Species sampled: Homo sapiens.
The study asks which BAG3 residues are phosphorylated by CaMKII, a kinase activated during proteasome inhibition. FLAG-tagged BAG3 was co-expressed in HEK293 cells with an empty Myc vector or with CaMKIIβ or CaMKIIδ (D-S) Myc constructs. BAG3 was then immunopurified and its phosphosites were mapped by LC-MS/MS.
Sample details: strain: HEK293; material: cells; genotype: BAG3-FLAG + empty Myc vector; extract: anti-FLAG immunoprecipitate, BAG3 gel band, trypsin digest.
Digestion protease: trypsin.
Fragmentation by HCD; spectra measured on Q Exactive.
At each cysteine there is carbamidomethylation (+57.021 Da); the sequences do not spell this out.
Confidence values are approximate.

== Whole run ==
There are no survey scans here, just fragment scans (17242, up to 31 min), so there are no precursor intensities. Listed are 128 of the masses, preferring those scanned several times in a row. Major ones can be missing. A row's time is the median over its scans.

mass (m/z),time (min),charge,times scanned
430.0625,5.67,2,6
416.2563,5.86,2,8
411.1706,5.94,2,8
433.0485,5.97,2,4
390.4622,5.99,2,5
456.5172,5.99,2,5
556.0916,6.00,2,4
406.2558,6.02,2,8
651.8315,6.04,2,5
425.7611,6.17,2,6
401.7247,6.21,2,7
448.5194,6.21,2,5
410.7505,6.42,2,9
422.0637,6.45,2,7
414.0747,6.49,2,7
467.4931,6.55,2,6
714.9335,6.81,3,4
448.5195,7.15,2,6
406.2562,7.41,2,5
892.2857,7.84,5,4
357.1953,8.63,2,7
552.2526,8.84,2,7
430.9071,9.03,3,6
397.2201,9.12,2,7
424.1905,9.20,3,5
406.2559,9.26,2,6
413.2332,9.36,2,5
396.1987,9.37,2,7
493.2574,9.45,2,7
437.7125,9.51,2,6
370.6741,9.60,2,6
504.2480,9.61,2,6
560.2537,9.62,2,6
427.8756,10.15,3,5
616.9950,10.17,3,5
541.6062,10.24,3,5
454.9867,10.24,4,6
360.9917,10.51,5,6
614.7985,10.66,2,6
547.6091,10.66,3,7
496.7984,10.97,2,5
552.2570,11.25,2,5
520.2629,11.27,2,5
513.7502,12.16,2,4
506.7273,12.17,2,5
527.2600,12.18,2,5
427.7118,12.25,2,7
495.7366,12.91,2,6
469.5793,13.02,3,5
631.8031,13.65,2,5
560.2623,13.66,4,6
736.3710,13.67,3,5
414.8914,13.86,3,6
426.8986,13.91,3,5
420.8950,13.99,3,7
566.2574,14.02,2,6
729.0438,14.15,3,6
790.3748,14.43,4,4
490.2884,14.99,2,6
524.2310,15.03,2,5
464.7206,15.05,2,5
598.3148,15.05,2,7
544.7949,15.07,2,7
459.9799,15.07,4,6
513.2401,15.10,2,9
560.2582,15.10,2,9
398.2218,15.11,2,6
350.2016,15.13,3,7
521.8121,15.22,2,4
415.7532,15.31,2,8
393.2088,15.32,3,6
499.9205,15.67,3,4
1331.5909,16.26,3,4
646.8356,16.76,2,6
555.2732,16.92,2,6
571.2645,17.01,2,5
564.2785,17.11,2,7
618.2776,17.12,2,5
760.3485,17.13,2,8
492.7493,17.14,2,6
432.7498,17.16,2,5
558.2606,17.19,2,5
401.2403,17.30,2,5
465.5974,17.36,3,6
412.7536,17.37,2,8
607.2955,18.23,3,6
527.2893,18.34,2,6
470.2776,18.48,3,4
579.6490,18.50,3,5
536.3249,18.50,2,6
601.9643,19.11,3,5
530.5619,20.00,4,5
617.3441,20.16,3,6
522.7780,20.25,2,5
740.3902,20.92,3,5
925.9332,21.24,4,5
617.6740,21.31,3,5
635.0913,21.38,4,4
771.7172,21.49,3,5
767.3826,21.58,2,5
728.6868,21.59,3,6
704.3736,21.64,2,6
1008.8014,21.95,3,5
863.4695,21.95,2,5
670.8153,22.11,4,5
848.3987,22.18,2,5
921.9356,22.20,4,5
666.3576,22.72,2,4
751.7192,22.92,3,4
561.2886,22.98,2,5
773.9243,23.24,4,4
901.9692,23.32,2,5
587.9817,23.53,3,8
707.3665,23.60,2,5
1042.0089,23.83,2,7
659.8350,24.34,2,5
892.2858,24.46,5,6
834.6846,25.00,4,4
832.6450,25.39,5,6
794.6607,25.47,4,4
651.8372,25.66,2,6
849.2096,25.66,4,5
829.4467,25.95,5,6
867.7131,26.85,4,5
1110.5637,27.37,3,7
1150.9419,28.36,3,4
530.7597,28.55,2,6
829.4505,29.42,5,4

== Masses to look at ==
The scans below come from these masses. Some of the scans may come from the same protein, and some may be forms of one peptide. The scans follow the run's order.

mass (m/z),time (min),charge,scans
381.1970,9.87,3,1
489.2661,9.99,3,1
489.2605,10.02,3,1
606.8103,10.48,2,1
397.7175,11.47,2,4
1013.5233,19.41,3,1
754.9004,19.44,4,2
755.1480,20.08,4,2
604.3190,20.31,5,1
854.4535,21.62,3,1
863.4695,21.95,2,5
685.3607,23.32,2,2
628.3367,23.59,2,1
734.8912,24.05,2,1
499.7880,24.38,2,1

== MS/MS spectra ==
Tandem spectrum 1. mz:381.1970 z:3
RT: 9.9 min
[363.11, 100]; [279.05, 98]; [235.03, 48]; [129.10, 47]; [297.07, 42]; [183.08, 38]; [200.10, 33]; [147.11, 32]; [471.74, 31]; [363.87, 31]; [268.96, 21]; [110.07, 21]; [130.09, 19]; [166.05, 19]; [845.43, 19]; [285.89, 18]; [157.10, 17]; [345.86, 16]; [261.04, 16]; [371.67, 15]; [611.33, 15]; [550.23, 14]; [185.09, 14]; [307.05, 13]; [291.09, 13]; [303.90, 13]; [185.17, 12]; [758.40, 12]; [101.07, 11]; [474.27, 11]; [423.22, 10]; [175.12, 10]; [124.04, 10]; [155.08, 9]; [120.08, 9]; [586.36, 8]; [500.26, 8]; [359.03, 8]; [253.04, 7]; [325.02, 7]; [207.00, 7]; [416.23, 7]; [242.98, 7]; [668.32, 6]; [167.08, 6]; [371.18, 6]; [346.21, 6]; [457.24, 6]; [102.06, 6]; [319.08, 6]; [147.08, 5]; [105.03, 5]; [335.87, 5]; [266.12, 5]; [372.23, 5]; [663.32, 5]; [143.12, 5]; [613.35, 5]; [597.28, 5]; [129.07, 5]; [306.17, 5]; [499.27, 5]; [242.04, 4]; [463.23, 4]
Ranked matches:
* AQPSFHQAQK (confident)
Peak annotations: 147.11: y1+ +K; 346.21: y3+ +AQ; 474.27: y4+ +Q; 611.33: y5+ +H; 306.17: y5++; 758.40: y6+ +F; 845.43: y7+ +S; 423.22: y7++; 471.74: y8++ +P; 200.10: b2+ +AQ; 668.32: b6+; 129.10: y1-H2O+; 130.09: y1-NH3+; 457.24: y4-NH3+; 463.23: y8-NH3++; 183.08: b2-NH3+; 597.28: int(PSFHQ); 101.07: imm(Q); 110.07: imm(H); 120.08: imm(F)

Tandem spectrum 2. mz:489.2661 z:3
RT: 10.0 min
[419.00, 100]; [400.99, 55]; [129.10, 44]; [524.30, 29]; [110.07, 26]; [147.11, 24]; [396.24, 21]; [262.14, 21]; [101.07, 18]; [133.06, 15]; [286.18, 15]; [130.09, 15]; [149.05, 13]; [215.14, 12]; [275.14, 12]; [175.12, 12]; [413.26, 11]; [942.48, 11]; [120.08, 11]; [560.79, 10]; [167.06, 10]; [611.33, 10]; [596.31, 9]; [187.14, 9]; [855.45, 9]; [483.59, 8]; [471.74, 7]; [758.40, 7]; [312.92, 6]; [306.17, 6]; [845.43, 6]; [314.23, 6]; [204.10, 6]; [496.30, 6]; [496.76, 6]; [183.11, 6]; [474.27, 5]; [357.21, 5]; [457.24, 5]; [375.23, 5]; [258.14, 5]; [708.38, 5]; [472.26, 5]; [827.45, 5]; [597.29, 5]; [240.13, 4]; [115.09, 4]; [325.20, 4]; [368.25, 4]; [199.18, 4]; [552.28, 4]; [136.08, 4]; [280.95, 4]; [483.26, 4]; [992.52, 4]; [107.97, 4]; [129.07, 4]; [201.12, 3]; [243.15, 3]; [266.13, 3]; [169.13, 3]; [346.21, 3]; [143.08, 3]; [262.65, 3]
Compared with scan 1, the neutral mass is about 324.21 Da heavier. Recurring here: that scan's y1+, y3+, y4+, y5+, y5++, y6+, y7+ and y8++.
Ranked matches:
* RPAAQPSFHQAQK (fairly confident)
Peak annotations: 147.11: y1+ +K; 346.21: y3+ +AQ; 474.27: y4+ +Q; 611.33: y5+ +H; 306.17: y5++; 758.40: y6+ +F; 845.43: y7+ +S; 942.48: y8+ +P; 471.74: y8++; 325.20: b3+ +RPA; 396.24: b4+ +A; 524.30: b5+ +Q; 262.65: b5++; 708.38: b7+ +PS; 855.45: b8+ +F; 496.76: b9++ +H; 560.79: b10++ +Q; 596.31: b11++ +A; 129.10: y1-H2O+; 130.09: y1-NH3+; 258.14: y2-NH3+; 457.24: y4-NH3+; 552.28: b10-NH3++; 496.30: a5+; 827.45: a8+; 483.26: precursor-H2O+++; 483.59: precursor-NH3+++; 240.13: int(PAA); 101.07: imm(Q); 110.07: imm(H); 120.08: imm(F)

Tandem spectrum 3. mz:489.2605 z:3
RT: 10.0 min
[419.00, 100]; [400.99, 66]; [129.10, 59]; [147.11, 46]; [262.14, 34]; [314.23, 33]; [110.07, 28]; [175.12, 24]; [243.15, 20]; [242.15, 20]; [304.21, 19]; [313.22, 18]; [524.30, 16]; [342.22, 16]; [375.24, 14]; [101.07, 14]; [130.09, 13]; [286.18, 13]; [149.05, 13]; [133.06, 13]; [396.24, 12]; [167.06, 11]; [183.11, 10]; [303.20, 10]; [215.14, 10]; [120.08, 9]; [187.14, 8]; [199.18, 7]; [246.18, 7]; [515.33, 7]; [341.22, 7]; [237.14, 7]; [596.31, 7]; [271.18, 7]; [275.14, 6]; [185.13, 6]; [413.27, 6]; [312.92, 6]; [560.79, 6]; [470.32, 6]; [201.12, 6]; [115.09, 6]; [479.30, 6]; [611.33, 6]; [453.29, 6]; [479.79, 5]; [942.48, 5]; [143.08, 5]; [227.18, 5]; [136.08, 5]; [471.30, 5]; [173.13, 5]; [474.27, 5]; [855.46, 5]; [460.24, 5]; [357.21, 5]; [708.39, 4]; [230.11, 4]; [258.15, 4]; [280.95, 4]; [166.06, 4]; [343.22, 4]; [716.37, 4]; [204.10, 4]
Same precursor as scan 2 and at about the same time. Shared peaks include that scan's b7+, b8+, b10++, b11++, y1+, y4+, y5+ and y8+.
Ranked matches:
* RPAAQPSFHQAQK (confident)
Peak annotations: 147.11: y1+ +K; 474.27: y4+ +QAQ; 611.33: y5+ +H; 942.48: y8+ +PSF; 396.24: b4+; 524.30: b5+ +Q; 708.39: b7+ +PS; 855.46: b8+ +F; 560.79: b10++ +HQ; 596.31: b11++ +A; 129.10: y1-H2O+; 130.09: y1-NH3+; 258.15: y2-NH3+; 237.14: b2-NH3+; 101.07: imm(Q); 110.07: imm(H); 120.08: imm(F)

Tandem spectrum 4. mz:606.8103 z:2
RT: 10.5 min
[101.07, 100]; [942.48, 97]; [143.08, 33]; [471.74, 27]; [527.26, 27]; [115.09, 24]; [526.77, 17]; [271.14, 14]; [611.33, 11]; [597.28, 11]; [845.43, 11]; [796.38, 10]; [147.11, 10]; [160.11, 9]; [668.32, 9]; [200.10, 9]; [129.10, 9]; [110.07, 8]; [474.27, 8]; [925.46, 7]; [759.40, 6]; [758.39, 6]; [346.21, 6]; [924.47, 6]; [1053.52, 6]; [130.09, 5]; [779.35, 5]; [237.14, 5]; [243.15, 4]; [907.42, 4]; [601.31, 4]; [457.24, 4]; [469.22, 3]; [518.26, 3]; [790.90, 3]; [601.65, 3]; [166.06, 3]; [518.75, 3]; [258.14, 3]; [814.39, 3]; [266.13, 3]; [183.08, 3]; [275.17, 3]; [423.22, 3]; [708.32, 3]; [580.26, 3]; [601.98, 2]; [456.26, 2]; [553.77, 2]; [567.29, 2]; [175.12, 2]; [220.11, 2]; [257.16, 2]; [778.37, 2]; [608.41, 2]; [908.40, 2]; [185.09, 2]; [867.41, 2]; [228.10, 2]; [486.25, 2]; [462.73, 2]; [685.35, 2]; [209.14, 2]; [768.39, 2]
Relative to scan 1, the neutral mass is about 71.04 Da heavier. Recurring here: scan 1's y1+, y3+, y4+, y5+, y6+, y7+, y7++ and y8++. Moved by the same mass: that scan's b2+ to 271.14 (b3+ here).
Ranked matches:
* AAQPSFHQAQK (confident)
Peak annotations: 147.11: y1+ +K; 275.17: y2+ +Q; 346.21: y3+ +A; 474.27: y4+ +Q; 611.33: y5+ +H; 758.39: y6+ +F; 845.43: y7+ +S; 423.22: y7++; 942.48: y8+ +P; 471.74: y8++; 143.08: b2+ +AA; 271.14: b3+ +Q; 867.41: b8+; 129.10: y1-H2O+; 130.09: y1-NH3+; 257.16: y2-H2O+; 258.14: y2-NH3+; 456.26: y4-H2O+; 457.24: y4-NH3+; 924.47: y8-H2O+; 925.46: y8-NH3+; 462.73: y8-H2O++; 1053.52: y9-NH3+; 526.77: y9-H2O++; 527.26: y9-NH3++; 115.09: a2+; 243.15: a3+; 185.09: int(PS); 200.10: int(AQ); 266.13: int(HQ); 469.22: int(PSFH); 597.28: int(PSFHQ); 668.32: int(PSFHQA); 101.07: imm(Q); 110.07: imm(H)

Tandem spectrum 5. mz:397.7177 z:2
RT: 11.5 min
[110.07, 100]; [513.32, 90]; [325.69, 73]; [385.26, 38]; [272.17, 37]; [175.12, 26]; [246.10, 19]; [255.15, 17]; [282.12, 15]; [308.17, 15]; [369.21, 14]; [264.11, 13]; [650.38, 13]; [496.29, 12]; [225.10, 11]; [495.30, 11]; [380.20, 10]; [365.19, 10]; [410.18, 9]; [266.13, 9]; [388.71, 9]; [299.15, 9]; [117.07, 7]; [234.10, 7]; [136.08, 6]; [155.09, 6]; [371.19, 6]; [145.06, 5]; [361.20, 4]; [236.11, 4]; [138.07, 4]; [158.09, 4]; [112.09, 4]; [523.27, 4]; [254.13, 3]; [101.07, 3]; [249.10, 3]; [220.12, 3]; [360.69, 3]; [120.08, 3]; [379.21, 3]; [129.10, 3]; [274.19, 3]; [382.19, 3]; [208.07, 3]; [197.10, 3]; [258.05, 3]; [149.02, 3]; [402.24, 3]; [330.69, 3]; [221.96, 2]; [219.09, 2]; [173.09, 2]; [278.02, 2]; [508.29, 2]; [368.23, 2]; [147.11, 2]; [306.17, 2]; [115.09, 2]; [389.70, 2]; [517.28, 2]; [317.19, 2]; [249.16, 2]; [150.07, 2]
Ranked matches:
* GSHQLPR (confident)
Peak annotations: 175.12: y1+ +R; 272.17: y2+ +P; 385.26: y3+ +L; 513.32: y4+ +Q; 650.38: y5+ +H; 325.69: y5++; 369.21: y6++ +S; 145.06: b2+ +GS; 282.12: b3+ +H; 410.18: b4+ +Q; 523.27: b5+ +L; 158.09: y1-NH3+; 255.15: y2-NH3+; 368.23: y3-NH3+; 495.30: y4-H2O+; 496.29: y4-NH3+; 360.69: y6-NH3++; 264.11: b3-H2O+; 117.07: a2+; 254.13: a3+; 388.71: precursor-H2O++; 197.10: int(SH-CO); 225.10: int(SH); 266.13: int(HQ); 379.21: int(HQL); 101.07: imm(Q); 110.07: imm(H); 112.09: imm(R-NH3)

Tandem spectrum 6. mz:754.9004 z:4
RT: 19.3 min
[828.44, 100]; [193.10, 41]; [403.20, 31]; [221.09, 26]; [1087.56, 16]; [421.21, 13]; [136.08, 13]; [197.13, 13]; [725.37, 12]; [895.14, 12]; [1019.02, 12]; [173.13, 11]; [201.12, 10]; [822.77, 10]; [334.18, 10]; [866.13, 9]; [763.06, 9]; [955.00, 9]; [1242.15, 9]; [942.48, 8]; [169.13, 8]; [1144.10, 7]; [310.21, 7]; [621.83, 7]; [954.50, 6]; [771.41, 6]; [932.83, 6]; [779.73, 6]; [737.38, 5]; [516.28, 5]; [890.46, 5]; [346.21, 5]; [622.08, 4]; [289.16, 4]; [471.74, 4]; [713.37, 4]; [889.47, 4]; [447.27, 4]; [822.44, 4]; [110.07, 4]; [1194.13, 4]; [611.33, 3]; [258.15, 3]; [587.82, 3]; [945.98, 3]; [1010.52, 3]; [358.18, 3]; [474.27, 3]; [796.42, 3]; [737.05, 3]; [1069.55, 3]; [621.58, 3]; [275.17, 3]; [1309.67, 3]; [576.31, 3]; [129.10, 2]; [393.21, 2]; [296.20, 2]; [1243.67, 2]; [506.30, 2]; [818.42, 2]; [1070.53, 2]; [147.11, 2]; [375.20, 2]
Relative to scan 2, the neutral mass is about 1550.80 Da heavier. The peaks in common include scan 2's y1+, y3+, y4+, y5+, y8+ and y8++.
Ranked matches:
* GYISIPVIHEQNVTRPAAQPSFHQAQK (confident)
Peak annotations: 147.11: y1+ +K; 275.17: y2+ +Q; 346.21: y3+ +A; 474.27: y4+ +Q; 611.33: y5+ +H; 942.48: y8+ +PSF; 471.74: y8++; 1070.53: y9+ +Q; 1309.67: y12+ +PAA; 890.46: y16++; 954.50: y17++ +Q; 1019.02: y18++ +E; 1087.56: y19++ +H; 725.37: y19+++; 1144.10: y20++ +I; 763.06: y20+++; 1242.15: y22++ +PV; 828.44: y22+++; 866.13: y23+++ +I; 895.14: y24+++ +S; 932.83: y25+++ +I; 221.09: b2+ +GY; 334.18: b3+ +I; 421.21: b4+ +S; 129.10: y1-H2O+; 258.15: y2-NH3+; 945.98: y17-NH3++; 1010.52: y18-NH3++; 403.20: b4-H2O+; 516.28: b5-H2O+; 193.10: a2+; 393.21: a4+; 169.13: int(PV-CO); 173.13: int(IS-CO); 197.13: int(PV); 201.12: int(IS); 310.21: int(IPV); 447.27: int(PVIH); 576.31: int(PVIHE); 110.07: imm(H); 136.08: imm(Y); 955.00: y17++ isotope

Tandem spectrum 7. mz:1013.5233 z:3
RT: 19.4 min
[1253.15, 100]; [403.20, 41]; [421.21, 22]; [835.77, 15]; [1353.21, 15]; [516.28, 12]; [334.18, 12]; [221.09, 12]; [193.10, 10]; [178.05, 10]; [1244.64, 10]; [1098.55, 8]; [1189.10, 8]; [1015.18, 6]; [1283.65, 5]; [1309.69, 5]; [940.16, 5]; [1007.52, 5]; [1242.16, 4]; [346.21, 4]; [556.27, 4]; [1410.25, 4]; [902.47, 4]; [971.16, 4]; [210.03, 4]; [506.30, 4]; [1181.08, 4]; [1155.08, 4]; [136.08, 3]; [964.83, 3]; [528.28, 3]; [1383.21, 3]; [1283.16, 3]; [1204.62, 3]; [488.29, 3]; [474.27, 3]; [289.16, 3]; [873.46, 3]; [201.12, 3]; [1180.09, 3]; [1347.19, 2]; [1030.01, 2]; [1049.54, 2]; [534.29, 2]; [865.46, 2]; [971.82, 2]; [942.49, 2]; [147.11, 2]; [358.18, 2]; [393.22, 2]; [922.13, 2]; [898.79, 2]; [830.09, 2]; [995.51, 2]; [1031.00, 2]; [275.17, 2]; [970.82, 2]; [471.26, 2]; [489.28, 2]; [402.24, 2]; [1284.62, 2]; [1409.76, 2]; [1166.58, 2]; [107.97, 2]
Relative to scan 6, this peptide measures about 21.98 Da heavier. Recurring here: scan 6's b2+, b3+, b4+, y1+, y2+, y3+, y4+ and y8+. Shifted by that mass, divided by the ion's charge: scan 6's y18++ to 1030.01, y19++ to 1098.55, y20++ to 1155.08, y22++ to 1253.15, y25+++ to 940.16.
Ranked matches:
* GYISIPVIHEQNVTRPAAQPSFHQAQK with a sodium ion in place of a proton (+21.982 Da); the site is not settled (fairly confident)
Peak annotations: 147.11: y1+ +K; 275.17: y2+ +Q; 346.21: y3+ +A; 474.27: y4+ +Q; 942.49: y8+; 1030.01: y18++; 1098.55: y19++ +H; 1155.08: y20++ +I; 1204.62: y21++ +V; 1253.15: y22++ +P; 1309.69: y23++ +I; 1353.21: y24++ +S; 1409.76: y25++ +I; 940.16: y25+++; 221.09: b2+ +GY; 334.18: b3+ +I; 421.21: b4+ +S; 534.29: b5+ +I; 865.46: b15++; 1283.16: b23++; 1347.19: b24++ +Q; 1244.64: y22-NH3++; 403.20: b4-H2O+; 516.28: b5-H2O+; 193.10: a2+; 393.22: a4+; 506.30: a5+; 1007.52: precursor-H2O+++; 201.12: int(IS); 136.08: imm(Y); 1283.65: b23++ isotope

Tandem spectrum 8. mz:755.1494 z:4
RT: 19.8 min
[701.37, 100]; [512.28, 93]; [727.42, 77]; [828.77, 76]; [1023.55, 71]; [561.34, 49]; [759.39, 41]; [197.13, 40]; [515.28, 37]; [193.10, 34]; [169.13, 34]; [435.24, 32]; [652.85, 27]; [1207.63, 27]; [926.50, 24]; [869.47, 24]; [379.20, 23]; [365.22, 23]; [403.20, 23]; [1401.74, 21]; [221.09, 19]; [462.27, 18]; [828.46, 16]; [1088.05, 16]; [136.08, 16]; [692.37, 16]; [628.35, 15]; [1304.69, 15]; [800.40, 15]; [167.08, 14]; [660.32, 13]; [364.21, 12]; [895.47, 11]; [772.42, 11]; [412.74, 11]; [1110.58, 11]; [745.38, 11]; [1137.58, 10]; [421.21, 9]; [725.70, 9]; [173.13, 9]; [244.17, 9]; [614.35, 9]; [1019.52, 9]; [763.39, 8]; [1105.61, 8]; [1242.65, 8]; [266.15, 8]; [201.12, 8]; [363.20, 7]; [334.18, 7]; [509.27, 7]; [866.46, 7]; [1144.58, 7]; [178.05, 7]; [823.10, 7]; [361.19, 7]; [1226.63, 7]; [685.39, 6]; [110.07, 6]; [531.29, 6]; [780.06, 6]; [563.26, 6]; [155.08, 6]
Ranked matches:
* GYISIPVIHEQNVTRPAAQPSFHQAQ[Deamidated]K (doubtful)
* GYISIPVIHEQNVTRPAAQPSFHQ[Deamidated]AQK (doubtful)
* GYISIPVIHEQN[Deamidated]VTRPAAQPSFHQAQK (doubtful)
The site of the modification is ambiguous.
Peak annotations (best match): 759.39: y6+; 1019.52: y18++; 1088.05: y19++ +H; 725.70: y19+++; 1144.58: y20++ +I; 763.39: y20+++; 1242.65: y22++ +PV; 828.77: y22+++; 866.46: y23+++ +I; 895.47: y24+++ +S; 221.09: b2+ +GY; 334.18: b3+ +I; 421.21: b4+ +S; 692.37: b19+++; 563.26: y10-NH3++; 403.20: b4-H2O+; 193.10: a2+; 110.07: imm(H); 136.08: imm(Y)

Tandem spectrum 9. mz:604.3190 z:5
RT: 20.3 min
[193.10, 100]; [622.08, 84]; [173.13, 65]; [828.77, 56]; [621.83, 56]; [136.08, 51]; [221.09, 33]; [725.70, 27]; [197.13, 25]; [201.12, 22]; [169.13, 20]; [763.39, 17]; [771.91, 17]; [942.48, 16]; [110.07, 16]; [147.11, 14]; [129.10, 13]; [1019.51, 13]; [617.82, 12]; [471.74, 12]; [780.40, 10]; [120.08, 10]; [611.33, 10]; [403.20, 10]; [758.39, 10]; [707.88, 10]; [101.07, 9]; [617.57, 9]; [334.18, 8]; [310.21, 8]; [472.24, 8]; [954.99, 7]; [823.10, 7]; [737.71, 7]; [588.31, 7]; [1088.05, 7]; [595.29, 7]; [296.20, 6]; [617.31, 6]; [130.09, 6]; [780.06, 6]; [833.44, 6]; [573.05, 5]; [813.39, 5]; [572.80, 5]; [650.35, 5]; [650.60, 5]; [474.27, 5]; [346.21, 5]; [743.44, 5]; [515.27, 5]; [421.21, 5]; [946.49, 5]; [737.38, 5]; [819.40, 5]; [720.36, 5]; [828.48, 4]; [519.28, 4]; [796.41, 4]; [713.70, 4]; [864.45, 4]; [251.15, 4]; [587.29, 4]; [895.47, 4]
Compared with scan 6, this peptide measures about 0.99 Da heavier. Shared peaks include that scan's b3+, b4+, y1+, y3+, y4+, y5+, y8+ and y8++. Moved by the same mass, divided by the ion's charge: scan 6's y17++ to 954.99, y18++ to 1019.51, y19++ to 1088.05, y19+++ to 725.70, y20+++ to 763.39.
Ranked matches:
* GYISIPVIHEQN[Deamidated]VTRPAAQPSFHQAQK (leaning)
* GYISIPVIHEQ[Deamidated]NVTRPAAQPSFHQAQK (doubtful)
The site of the modification is ambiguous.
Peak annotations (best match): 147.11: y1+ +K; 346.21: y3+ +AQ; 474.27: y4+ +Q; 611.33: y5+ +H; 758.39: y6+ +F; 942.48: y8+ +PS; 471.74: y8++; 833.44: y15++; 954.99: y17++ +QN[Deamidated]; 1019.51: y18++ +E; 1088.05: y19++ +H; 725.70: y19+++; 763.39: y20+++ +I; 796.41: y21+++ +V; 828.77: y22+++ +P; 895.47: y24+++ +SI; 221.09: b2+ +GY; 334.18: b3+ +I; 421.21: b4+ +S; 129.10: y1-H2O+; 130.09: y1-NH3+; 403.20: b4-H2O+; 193.10: a2+; 169.13: int(PV-CO); 173.13: int(IS-CO); 197.13: int(PV); 201.12: int(IS); 251.15: int(IH); 310.21: int(IPV); 101.07: imm(Q); 110.07: imm(H); 120.08: imm(F); 136.08: imm(Y)

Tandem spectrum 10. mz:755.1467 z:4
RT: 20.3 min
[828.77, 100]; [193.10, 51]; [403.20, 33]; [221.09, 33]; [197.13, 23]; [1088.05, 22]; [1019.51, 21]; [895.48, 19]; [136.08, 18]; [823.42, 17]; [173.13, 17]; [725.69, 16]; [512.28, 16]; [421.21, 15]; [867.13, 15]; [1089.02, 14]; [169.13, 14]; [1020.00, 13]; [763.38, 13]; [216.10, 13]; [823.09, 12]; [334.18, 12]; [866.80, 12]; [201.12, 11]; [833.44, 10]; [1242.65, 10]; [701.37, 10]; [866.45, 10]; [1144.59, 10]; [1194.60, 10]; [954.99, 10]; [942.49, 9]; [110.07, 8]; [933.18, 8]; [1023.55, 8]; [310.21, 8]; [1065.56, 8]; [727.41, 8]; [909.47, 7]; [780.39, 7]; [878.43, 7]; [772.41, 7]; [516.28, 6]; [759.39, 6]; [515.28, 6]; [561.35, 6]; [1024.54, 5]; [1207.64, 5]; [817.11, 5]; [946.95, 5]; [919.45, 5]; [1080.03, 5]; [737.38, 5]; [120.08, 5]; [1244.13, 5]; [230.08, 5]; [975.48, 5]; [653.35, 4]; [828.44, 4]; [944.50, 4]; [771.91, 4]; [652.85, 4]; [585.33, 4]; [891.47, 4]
Relative to scan 6, the neutral mass is about 0.99 Da heavier. Shared peaks include scan 6's b2+, b3+, b4+ and y8+. Shifted by that mass, divided by the ion's charge: that scan's y17++ to 954.99, y18++ to 1019.51, y19++ to 1088.05, y19+++ to 725.69, y20++ to 1144.59.
Ranked matches:
* GYISIPVIHEQN[Deamidated]VTRPAAQPSFHQAQK (tentative)
* GYISIPVIHEQ[Deamidated]NVTRPAAQPSFHQAQK (doubtful)
The site of the modification is ambiguous.
Peak annotations (best match): 942.49: y8+; 833.44: y15++; 954.99: y17++ +QN[Deamidated]; 1019.51: y18++ +E; 1088.05: y19++ +H; 725.69: y19+++; 1144.59: y20++ +I; 763.38: y20+++; 1242.65: y22++ +PV; 828.77: y22+++; 866.45: y23+++ +I; 895.48: y24+++ +S; 933.18: y25+++ +I; 221.09: b2+ +GY; 334.18: b3+ +I; 421.21: b4+ +S; 891.47: b24+++; 1194.60: y11-H2O+; 403.20: b4-H2O+; 516.28: b5-H2O+; 193.10: a2+; 169.13: int(PV-CO); 173.13: int(IS-CO); 197.13: int(PV); 201.12: int(IS); 310.21: int(IPV); 110.07: imm(H); 120.08: imm(F); 136.08: imm(Y)

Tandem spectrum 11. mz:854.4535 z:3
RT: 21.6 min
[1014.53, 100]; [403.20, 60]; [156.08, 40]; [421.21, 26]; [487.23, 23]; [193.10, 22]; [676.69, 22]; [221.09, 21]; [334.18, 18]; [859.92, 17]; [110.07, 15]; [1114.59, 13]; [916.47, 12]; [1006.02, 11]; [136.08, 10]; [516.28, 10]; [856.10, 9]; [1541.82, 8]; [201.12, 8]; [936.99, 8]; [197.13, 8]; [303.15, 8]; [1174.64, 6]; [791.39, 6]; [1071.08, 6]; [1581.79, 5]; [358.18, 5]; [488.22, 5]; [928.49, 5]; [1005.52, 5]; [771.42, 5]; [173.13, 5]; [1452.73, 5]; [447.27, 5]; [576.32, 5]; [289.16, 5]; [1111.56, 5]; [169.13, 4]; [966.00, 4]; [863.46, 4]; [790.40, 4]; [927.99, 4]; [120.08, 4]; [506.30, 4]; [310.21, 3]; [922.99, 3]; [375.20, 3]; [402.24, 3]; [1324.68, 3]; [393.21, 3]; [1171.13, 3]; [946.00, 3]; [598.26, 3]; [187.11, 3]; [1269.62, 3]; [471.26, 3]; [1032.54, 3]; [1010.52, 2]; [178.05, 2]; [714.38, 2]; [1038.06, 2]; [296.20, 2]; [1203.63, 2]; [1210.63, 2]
Relative to scan 6, the neutral mass is about 455.23 Da lighter. Recurring here: scan 6's b2+, b3+ and b4+. Moved by the same mass, divided by the ion's charge: scan 6's y18++ to 791.39 (y14++ here), y19++ to 859.92 (y15++ here), y20++ to 916.47 (y16++ here), y22++ to 1014.53 (y18++ here).
Ranked matches:
* GYISIPVIHEQNVTRPAAQPSFH (fairly confident)
Peak annotations: 156.08: y1+ +H; 303.15: y2+ +F; 487.23: y4+ +PS; 1010.52: y9+; 1111.56: y10+ +T; 1210.63: y11+ +V; 1324.68: y12+ +N; 1452.73: y13+ +Q; 1581.79: y14+ +E; 791.39: y14++; 859.92: y15++ +H; 916.47: y16++ +I; 966.00: y17++ +V; 1014.53: y18++ +P; 1071.08: y19++ +I; 1114.59: y20++ +S; 1171.13: y21++ +I; 221.09: b2+ +GY; 334.18: b3+ +I; 421.21: b4+ +S; 1038.06: b19++; 1203.63: b22++ +PSF; 598.26: y5-NH3+; 1005.52: y18-H2O++; 1006.02: y18-NH3++; 403.20: b4-H2O+; 516.28: b5-H2O+; 193.10: a2+; 393.21: a4+; 169.13: int(PV-CO); 173.13: int(IS-CO); 197.13: int(PV); 201.12: int(IS); 310.21: int(IPV); 447.27: int(PVIH); 576.32: int(PVIHE); 110.07: imm(H); 120.08: imm(F); 136.08: imm(Y)

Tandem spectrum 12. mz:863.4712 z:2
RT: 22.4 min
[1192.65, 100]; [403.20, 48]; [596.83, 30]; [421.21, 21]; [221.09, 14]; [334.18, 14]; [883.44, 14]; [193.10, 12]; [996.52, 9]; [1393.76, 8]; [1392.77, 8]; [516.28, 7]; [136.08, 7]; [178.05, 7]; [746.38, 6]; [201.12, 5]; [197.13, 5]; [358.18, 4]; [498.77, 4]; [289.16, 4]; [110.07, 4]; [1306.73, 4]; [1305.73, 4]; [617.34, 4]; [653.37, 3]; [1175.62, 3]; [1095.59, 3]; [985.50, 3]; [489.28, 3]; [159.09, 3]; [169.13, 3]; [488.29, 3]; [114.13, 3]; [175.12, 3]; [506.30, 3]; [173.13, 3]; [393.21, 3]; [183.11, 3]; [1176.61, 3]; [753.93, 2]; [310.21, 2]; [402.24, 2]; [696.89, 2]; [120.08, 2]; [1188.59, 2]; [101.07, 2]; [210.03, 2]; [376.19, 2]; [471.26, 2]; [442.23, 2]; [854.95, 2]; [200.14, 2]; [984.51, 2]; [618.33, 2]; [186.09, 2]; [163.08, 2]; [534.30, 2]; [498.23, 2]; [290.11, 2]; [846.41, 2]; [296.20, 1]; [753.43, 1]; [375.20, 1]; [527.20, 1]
Relative to scan 11, the neutral mass is about 835.41 Da lighter. The peaks in common include that scan's b2+, b3+ and b4+. Moved by the same mass, divided by the ion's charge: that scan's y12+ to 489.28 (y4+ here), y13+ to 617.34 (y5+ here), y14+ to 746.38 (y6+ here), y15++ to 442.23 (y7++ here), y16++ to 498.77 (y8++ here).
Ranked matches:
* GYISIPVIHEQNVTR (confident)
Peak annotations: 175.12: y1+ +R; 489.28: y4+ +NVT; 617.34: y5+ +Q; 746.38: y6+ +E; 883.44: y7+ +H; 442.23: y7++; 996.52: y8+ +I; 498.77: y8++; 1095.59: y9+ +V; 1192.65: y10+ +P; 596.83: y10++; 1305.73: y11+ +I; 653.37: y11++; 1392.77: y12+ +S; 696.89: y12++; 753.43: y13++ +I; 221.09: b2+ +GY; 334.18: b3+ +I; 421.21: b4+ +S; 534.30: b5+ +I; 1175.62: y10-NH3+; 403.20: b4-H2O+; 516.28: b5-H2O+; 193.10: a2+; 393.21: a4+; 506.30: a5+; 854.95: precursor-NH3++; 169.13: int(PV-CO); 173.13: int(IS-CO); 183.11: int(IS-H2O); 197.13: int(PV); 201.12: int(IS); 310.21: int(IPV); 101.07: imm(Q); 110.07: imm(H); 136.08: imm(Y); 753.93: y13++ isotope; 1306.73: y11+ isotope; 1393.76: y12+ isotope

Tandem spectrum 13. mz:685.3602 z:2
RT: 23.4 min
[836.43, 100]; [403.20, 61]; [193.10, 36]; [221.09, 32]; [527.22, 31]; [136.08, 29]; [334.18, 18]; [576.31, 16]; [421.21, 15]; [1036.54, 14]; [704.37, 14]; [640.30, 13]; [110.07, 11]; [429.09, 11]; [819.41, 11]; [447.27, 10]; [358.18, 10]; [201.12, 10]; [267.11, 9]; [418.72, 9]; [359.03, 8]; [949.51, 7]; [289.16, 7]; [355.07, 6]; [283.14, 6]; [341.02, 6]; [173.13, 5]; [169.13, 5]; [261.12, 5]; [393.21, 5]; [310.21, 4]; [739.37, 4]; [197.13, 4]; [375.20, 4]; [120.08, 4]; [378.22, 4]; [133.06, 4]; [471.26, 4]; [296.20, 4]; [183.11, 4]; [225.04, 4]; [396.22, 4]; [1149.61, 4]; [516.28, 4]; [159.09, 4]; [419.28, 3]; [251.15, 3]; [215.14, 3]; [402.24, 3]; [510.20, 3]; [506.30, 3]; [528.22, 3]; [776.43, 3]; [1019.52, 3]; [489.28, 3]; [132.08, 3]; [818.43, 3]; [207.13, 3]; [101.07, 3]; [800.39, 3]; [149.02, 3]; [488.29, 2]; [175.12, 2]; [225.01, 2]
Compared with scan 12, this peptide measures about 356.22 Da lighter. Shared peaks include that scan's b2+, b3+ and b4+. Shifted by that mass: scan 12's y4+ to 133.06 (y1+ here), y5+ to 261.12 (y2+ here), y7+ to 527.22 (y4+ here), y8+ to 640.30 (y5+ here), y9+ to 739.37 (y6+ here).
Ranked matches:
* GYISIPVIHEQN (confident)
Peak annotations: 133.06: y1+ +N; 261.12: y2+ +Q; 527.22: y4+ +HE; 640.30: y5+ +I; 739.37: y6+ +V; 836.43: y7+ +P; 418.72: y7++; 949.51: y8+ +I; 1036.54: y9+ +S; 1149.61: y10+ +I; 221.09: b2+ +GY; 334.18: b3+ +I; 421.21: b4+ +S; 510.20: y4-NH3+; 819.41: y7-NH3+; 1019.52: y9-NH3+; 403.20: b4-H2O+; 516.28: b5-H2O+; 193.10: a2+; 393.21: a4+; 169.13: int(PV-CO); 173.13: int(IS-CO); 183.11: int(IS-H2O); 197.13: int(PV); 201.12: int(IS); 251.15: int(IH); 267.11: int(HE); 310.21: int(IPV); 447.27: int(PVIH); 576.31: int(PVIHE); 704.37: int(PVIHEQ); 101.07: imm(Q); 110.07: imm(H); 136.08: imm(Y)

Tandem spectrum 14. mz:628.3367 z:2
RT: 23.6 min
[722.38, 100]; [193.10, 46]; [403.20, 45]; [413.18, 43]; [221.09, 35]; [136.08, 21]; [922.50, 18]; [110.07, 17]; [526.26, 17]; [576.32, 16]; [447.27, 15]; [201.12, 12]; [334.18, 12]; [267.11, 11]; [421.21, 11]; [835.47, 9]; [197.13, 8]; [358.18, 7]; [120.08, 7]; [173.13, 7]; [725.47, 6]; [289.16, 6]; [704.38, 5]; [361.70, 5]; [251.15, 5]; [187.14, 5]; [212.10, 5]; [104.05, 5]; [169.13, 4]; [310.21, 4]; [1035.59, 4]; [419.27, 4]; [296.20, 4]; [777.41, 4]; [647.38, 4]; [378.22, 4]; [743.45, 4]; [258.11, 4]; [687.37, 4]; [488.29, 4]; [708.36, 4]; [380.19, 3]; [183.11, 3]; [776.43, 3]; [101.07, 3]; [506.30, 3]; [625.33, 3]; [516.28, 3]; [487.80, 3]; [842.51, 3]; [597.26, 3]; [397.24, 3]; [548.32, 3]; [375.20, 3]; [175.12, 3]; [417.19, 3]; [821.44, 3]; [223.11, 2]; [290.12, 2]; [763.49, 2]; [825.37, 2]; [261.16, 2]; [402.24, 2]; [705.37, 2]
Against scan 13, this peptide measures about 114.05 Da lighter. The peaks in common include scan 13's b2+, b3+ and b4+. Shifted by that mass, divided by the ion's charge: that scan's y4+ to 413.18 (y3+ here), y5+ to 526.26 (y4+ here), y6+ to 625.33 (y5+ here), y7+ to 722.38 (y6+ here), y7++ to 361.70 (y6++ here).
Ranked matches:
* GYISIPVIHEQ (confident)
Peak annotations: 413.18: y3+ +HEQ; 526.26: y4+ +I; 625.33: y5+ +V; 722.38: y6+ +P; 361.70: y6++; 835.47: y7+ +I; 922.50: y8+ +S; 1035.59: y9+ +I; 221.09: b2+ +GY; 334.18: b3+ +I; 421.21: b4+ +S; 258.11: y2-H2O+; 704.38: y6-H2O+; 403.20: b4-H2O+; 516.28: b5-H2O+; 193.10: a2+; 169.13: int(PV-CO); 173.13: int(IS-CO); 183.11: int(IS-H2O); 197.13: int(PV); 201.12: int(IS); 251.15: int(IH); 267.11: int(HE); 310.21: int(IPV); 380.19: int(IHE); 397.24: int(SIPV); 447.27: int(PVIH); 576.32: int(PVIHE); 101.07: imm(Q); 110.07: imm(H); 136.08: imm(Y)

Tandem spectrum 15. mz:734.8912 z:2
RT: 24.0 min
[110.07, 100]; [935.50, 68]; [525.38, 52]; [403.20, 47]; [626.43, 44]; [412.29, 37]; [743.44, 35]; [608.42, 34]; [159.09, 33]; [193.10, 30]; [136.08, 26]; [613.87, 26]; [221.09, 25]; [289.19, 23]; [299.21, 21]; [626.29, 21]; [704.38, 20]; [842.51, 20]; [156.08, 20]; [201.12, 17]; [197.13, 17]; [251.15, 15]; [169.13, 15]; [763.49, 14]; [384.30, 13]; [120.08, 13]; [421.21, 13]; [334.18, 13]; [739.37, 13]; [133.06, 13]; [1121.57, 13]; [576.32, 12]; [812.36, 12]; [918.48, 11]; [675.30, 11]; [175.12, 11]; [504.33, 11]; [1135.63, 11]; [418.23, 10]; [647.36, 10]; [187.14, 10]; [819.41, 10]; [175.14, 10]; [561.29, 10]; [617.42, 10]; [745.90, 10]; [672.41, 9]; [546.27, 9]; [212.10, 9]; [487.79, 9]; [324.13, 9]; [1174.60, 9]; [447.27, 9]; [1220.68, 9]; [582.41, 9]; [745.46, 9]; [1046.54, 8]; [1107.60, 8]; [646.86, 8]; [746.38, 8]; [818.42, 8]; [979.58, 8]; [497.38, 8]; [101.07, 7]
Compared with scan 13, the neutral mass is about 99.06 Da heavier. The peaks in common include that scan's b2+, b3+ and b4+. Moved by the same mass: that scan's y4+ to 626.29 (y5+ here), y5+ to 739.37 (y6+ here), y7+ to 935.50 (y8+ here), y9+ to 1135.63 (y10+ here).
Ranked matches:
* GYISIPVIHEQNV (confident)
Peak annotations: 626.29: y5+; 739.37: y6+ +I; 935.50: y8+ +PV; 1135.63: y10+ +SI; 221.09: b2+ +GY; 334.18: b3+ +I; 421.21: b4+ +S; 918.48: y8-NH3+; 403.20: b4-H2O+; 193.10: a2+; 447.27: int(PVIH); 576.32: int(PVIHE); 704.38: int(PVIHEQ); 101.07: imm(Q); 110.07: imm(H); 136.08: imm(Y)

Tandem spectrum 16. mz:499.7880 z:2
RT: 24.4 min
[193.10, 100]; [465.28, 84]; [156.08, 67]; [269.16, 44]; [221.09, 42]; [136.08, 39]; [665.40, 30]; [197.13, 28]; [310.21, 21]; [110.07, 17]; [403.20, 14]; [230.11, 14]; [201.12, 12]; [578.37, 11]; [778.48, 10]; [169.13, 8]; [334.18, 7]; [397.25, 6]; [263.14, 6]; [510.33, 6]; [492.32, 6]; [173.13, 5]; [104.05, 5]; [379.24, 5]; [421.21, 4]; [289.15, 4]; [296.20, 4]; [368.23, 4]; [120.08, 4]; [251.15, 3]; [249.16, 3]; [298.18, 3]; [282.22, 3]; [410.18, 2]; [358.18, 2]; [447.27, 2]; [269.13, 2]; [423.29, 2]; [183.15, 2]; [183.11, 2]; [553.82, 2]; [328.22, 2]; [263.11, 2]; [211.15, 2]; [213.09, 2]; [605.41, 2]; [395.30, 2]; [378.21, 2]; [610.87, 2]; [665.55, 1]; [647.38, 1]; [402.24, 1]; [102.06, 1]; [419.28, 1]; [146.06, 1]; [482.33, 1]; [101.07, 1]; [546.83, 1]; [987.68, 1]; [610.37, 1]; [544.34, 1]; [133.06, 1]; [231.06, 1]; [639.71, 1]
Compared with scan 14, this peptide measures about 257.10 Da lighter. Shared peaks include that scan's b2+, b3+ and b4+. Shifted by that mass: scan 14's y3+ to 156.08 (y1+ here), y4+ to 269.16 (y2+ here), y5+ to 368.23 (y3+ here), y6+ to 465.28 (y4+ here), y7+ to 578.37 (y5+ here).
Ranked matches:
* GYISIPVIH (confident)
Peak annotations: 156.08: y1+ +H; 269.16: y2+ +I; 368.23: y3+ +V; 465.28: y4+ +P; 578.37: y5+ +I; 665.40: y6+ +S; 778.48: y7+ +I; 221.09: b2+ +GY; 334.18: b3+ +I; 421.21: b4+ +S; 251.15: y2-H2O+; 447.27: y4-H2O+; 647.38: y6-H2O+; 403.20: b4-H2O+; 193.10: a2+; 169.13: int(PV-CO); 173.13: int(IS-CO); 183.11: int(IS-H2O); 183.15: int(IP-CO); 197.13: int(PV); 201.12: int(IS); 211.15: int(IP); 298.18: int(SIP); 310.21: int(IPV); 397.25: int(SIPV); 423.29: int(IPVI); 110.07: imm(H); 136.08: imm(Y)

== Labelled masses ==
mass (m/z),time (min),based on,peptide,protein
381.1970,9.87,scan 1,AQPSFHQAQK,BAG3
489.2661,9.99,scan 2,RPAAQPSFHQAQK,BAG3
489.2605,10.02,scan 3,RPAAQPSFHQAQK,BAG3
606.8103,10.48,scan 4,AAQPSFHQAQK,BAG3
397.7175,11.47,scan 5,GSHQLPR,BAG3
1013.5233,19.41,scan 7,"GYISIPVIHEQNVTRPAAQPSFHQAQK plus a sodium ion in place of a proton (+21.982 Da), site not determined",BAG3
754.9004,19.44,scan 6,GYISIPVIHEQNVTRPAAQPSFHQAQK,BAG3
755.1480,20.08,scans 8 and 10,GYISIPVIHEQN[Deamidated]VTRPAAQPSFHQAQK (site uncertain),BAG3
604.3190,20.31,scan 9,GYISIPVIHEQN[Deamidated]VTRPAAQPSFHQAQK (site uncertain),BAG3
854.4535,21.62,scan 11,GYISIPVIHEQNVTRPAAQPSFH,BAG3
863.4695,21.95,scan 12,GYISIPVIHEQNVTR,BAG3
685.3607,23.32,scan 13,GYISIPVIHEQN,BAG3
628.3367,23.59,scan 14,GYISIPVIHEQ,BAG3
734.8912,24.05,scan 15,GYISIPVIHEQNV,BAG3
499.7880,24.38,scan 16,GYISIPVIH,BAG3

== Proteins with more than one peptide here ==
- Scans 1, 2, 3, 4, 5, 6, 7, 9, 10, 11, 12, 13, 14, 15 and 16: 11 peptides of BAG family molecular chaperone regulator 3 (BAG3, O95817). These scans cover residues 197-230 of its 575 residues. Scan 8 may belong here too.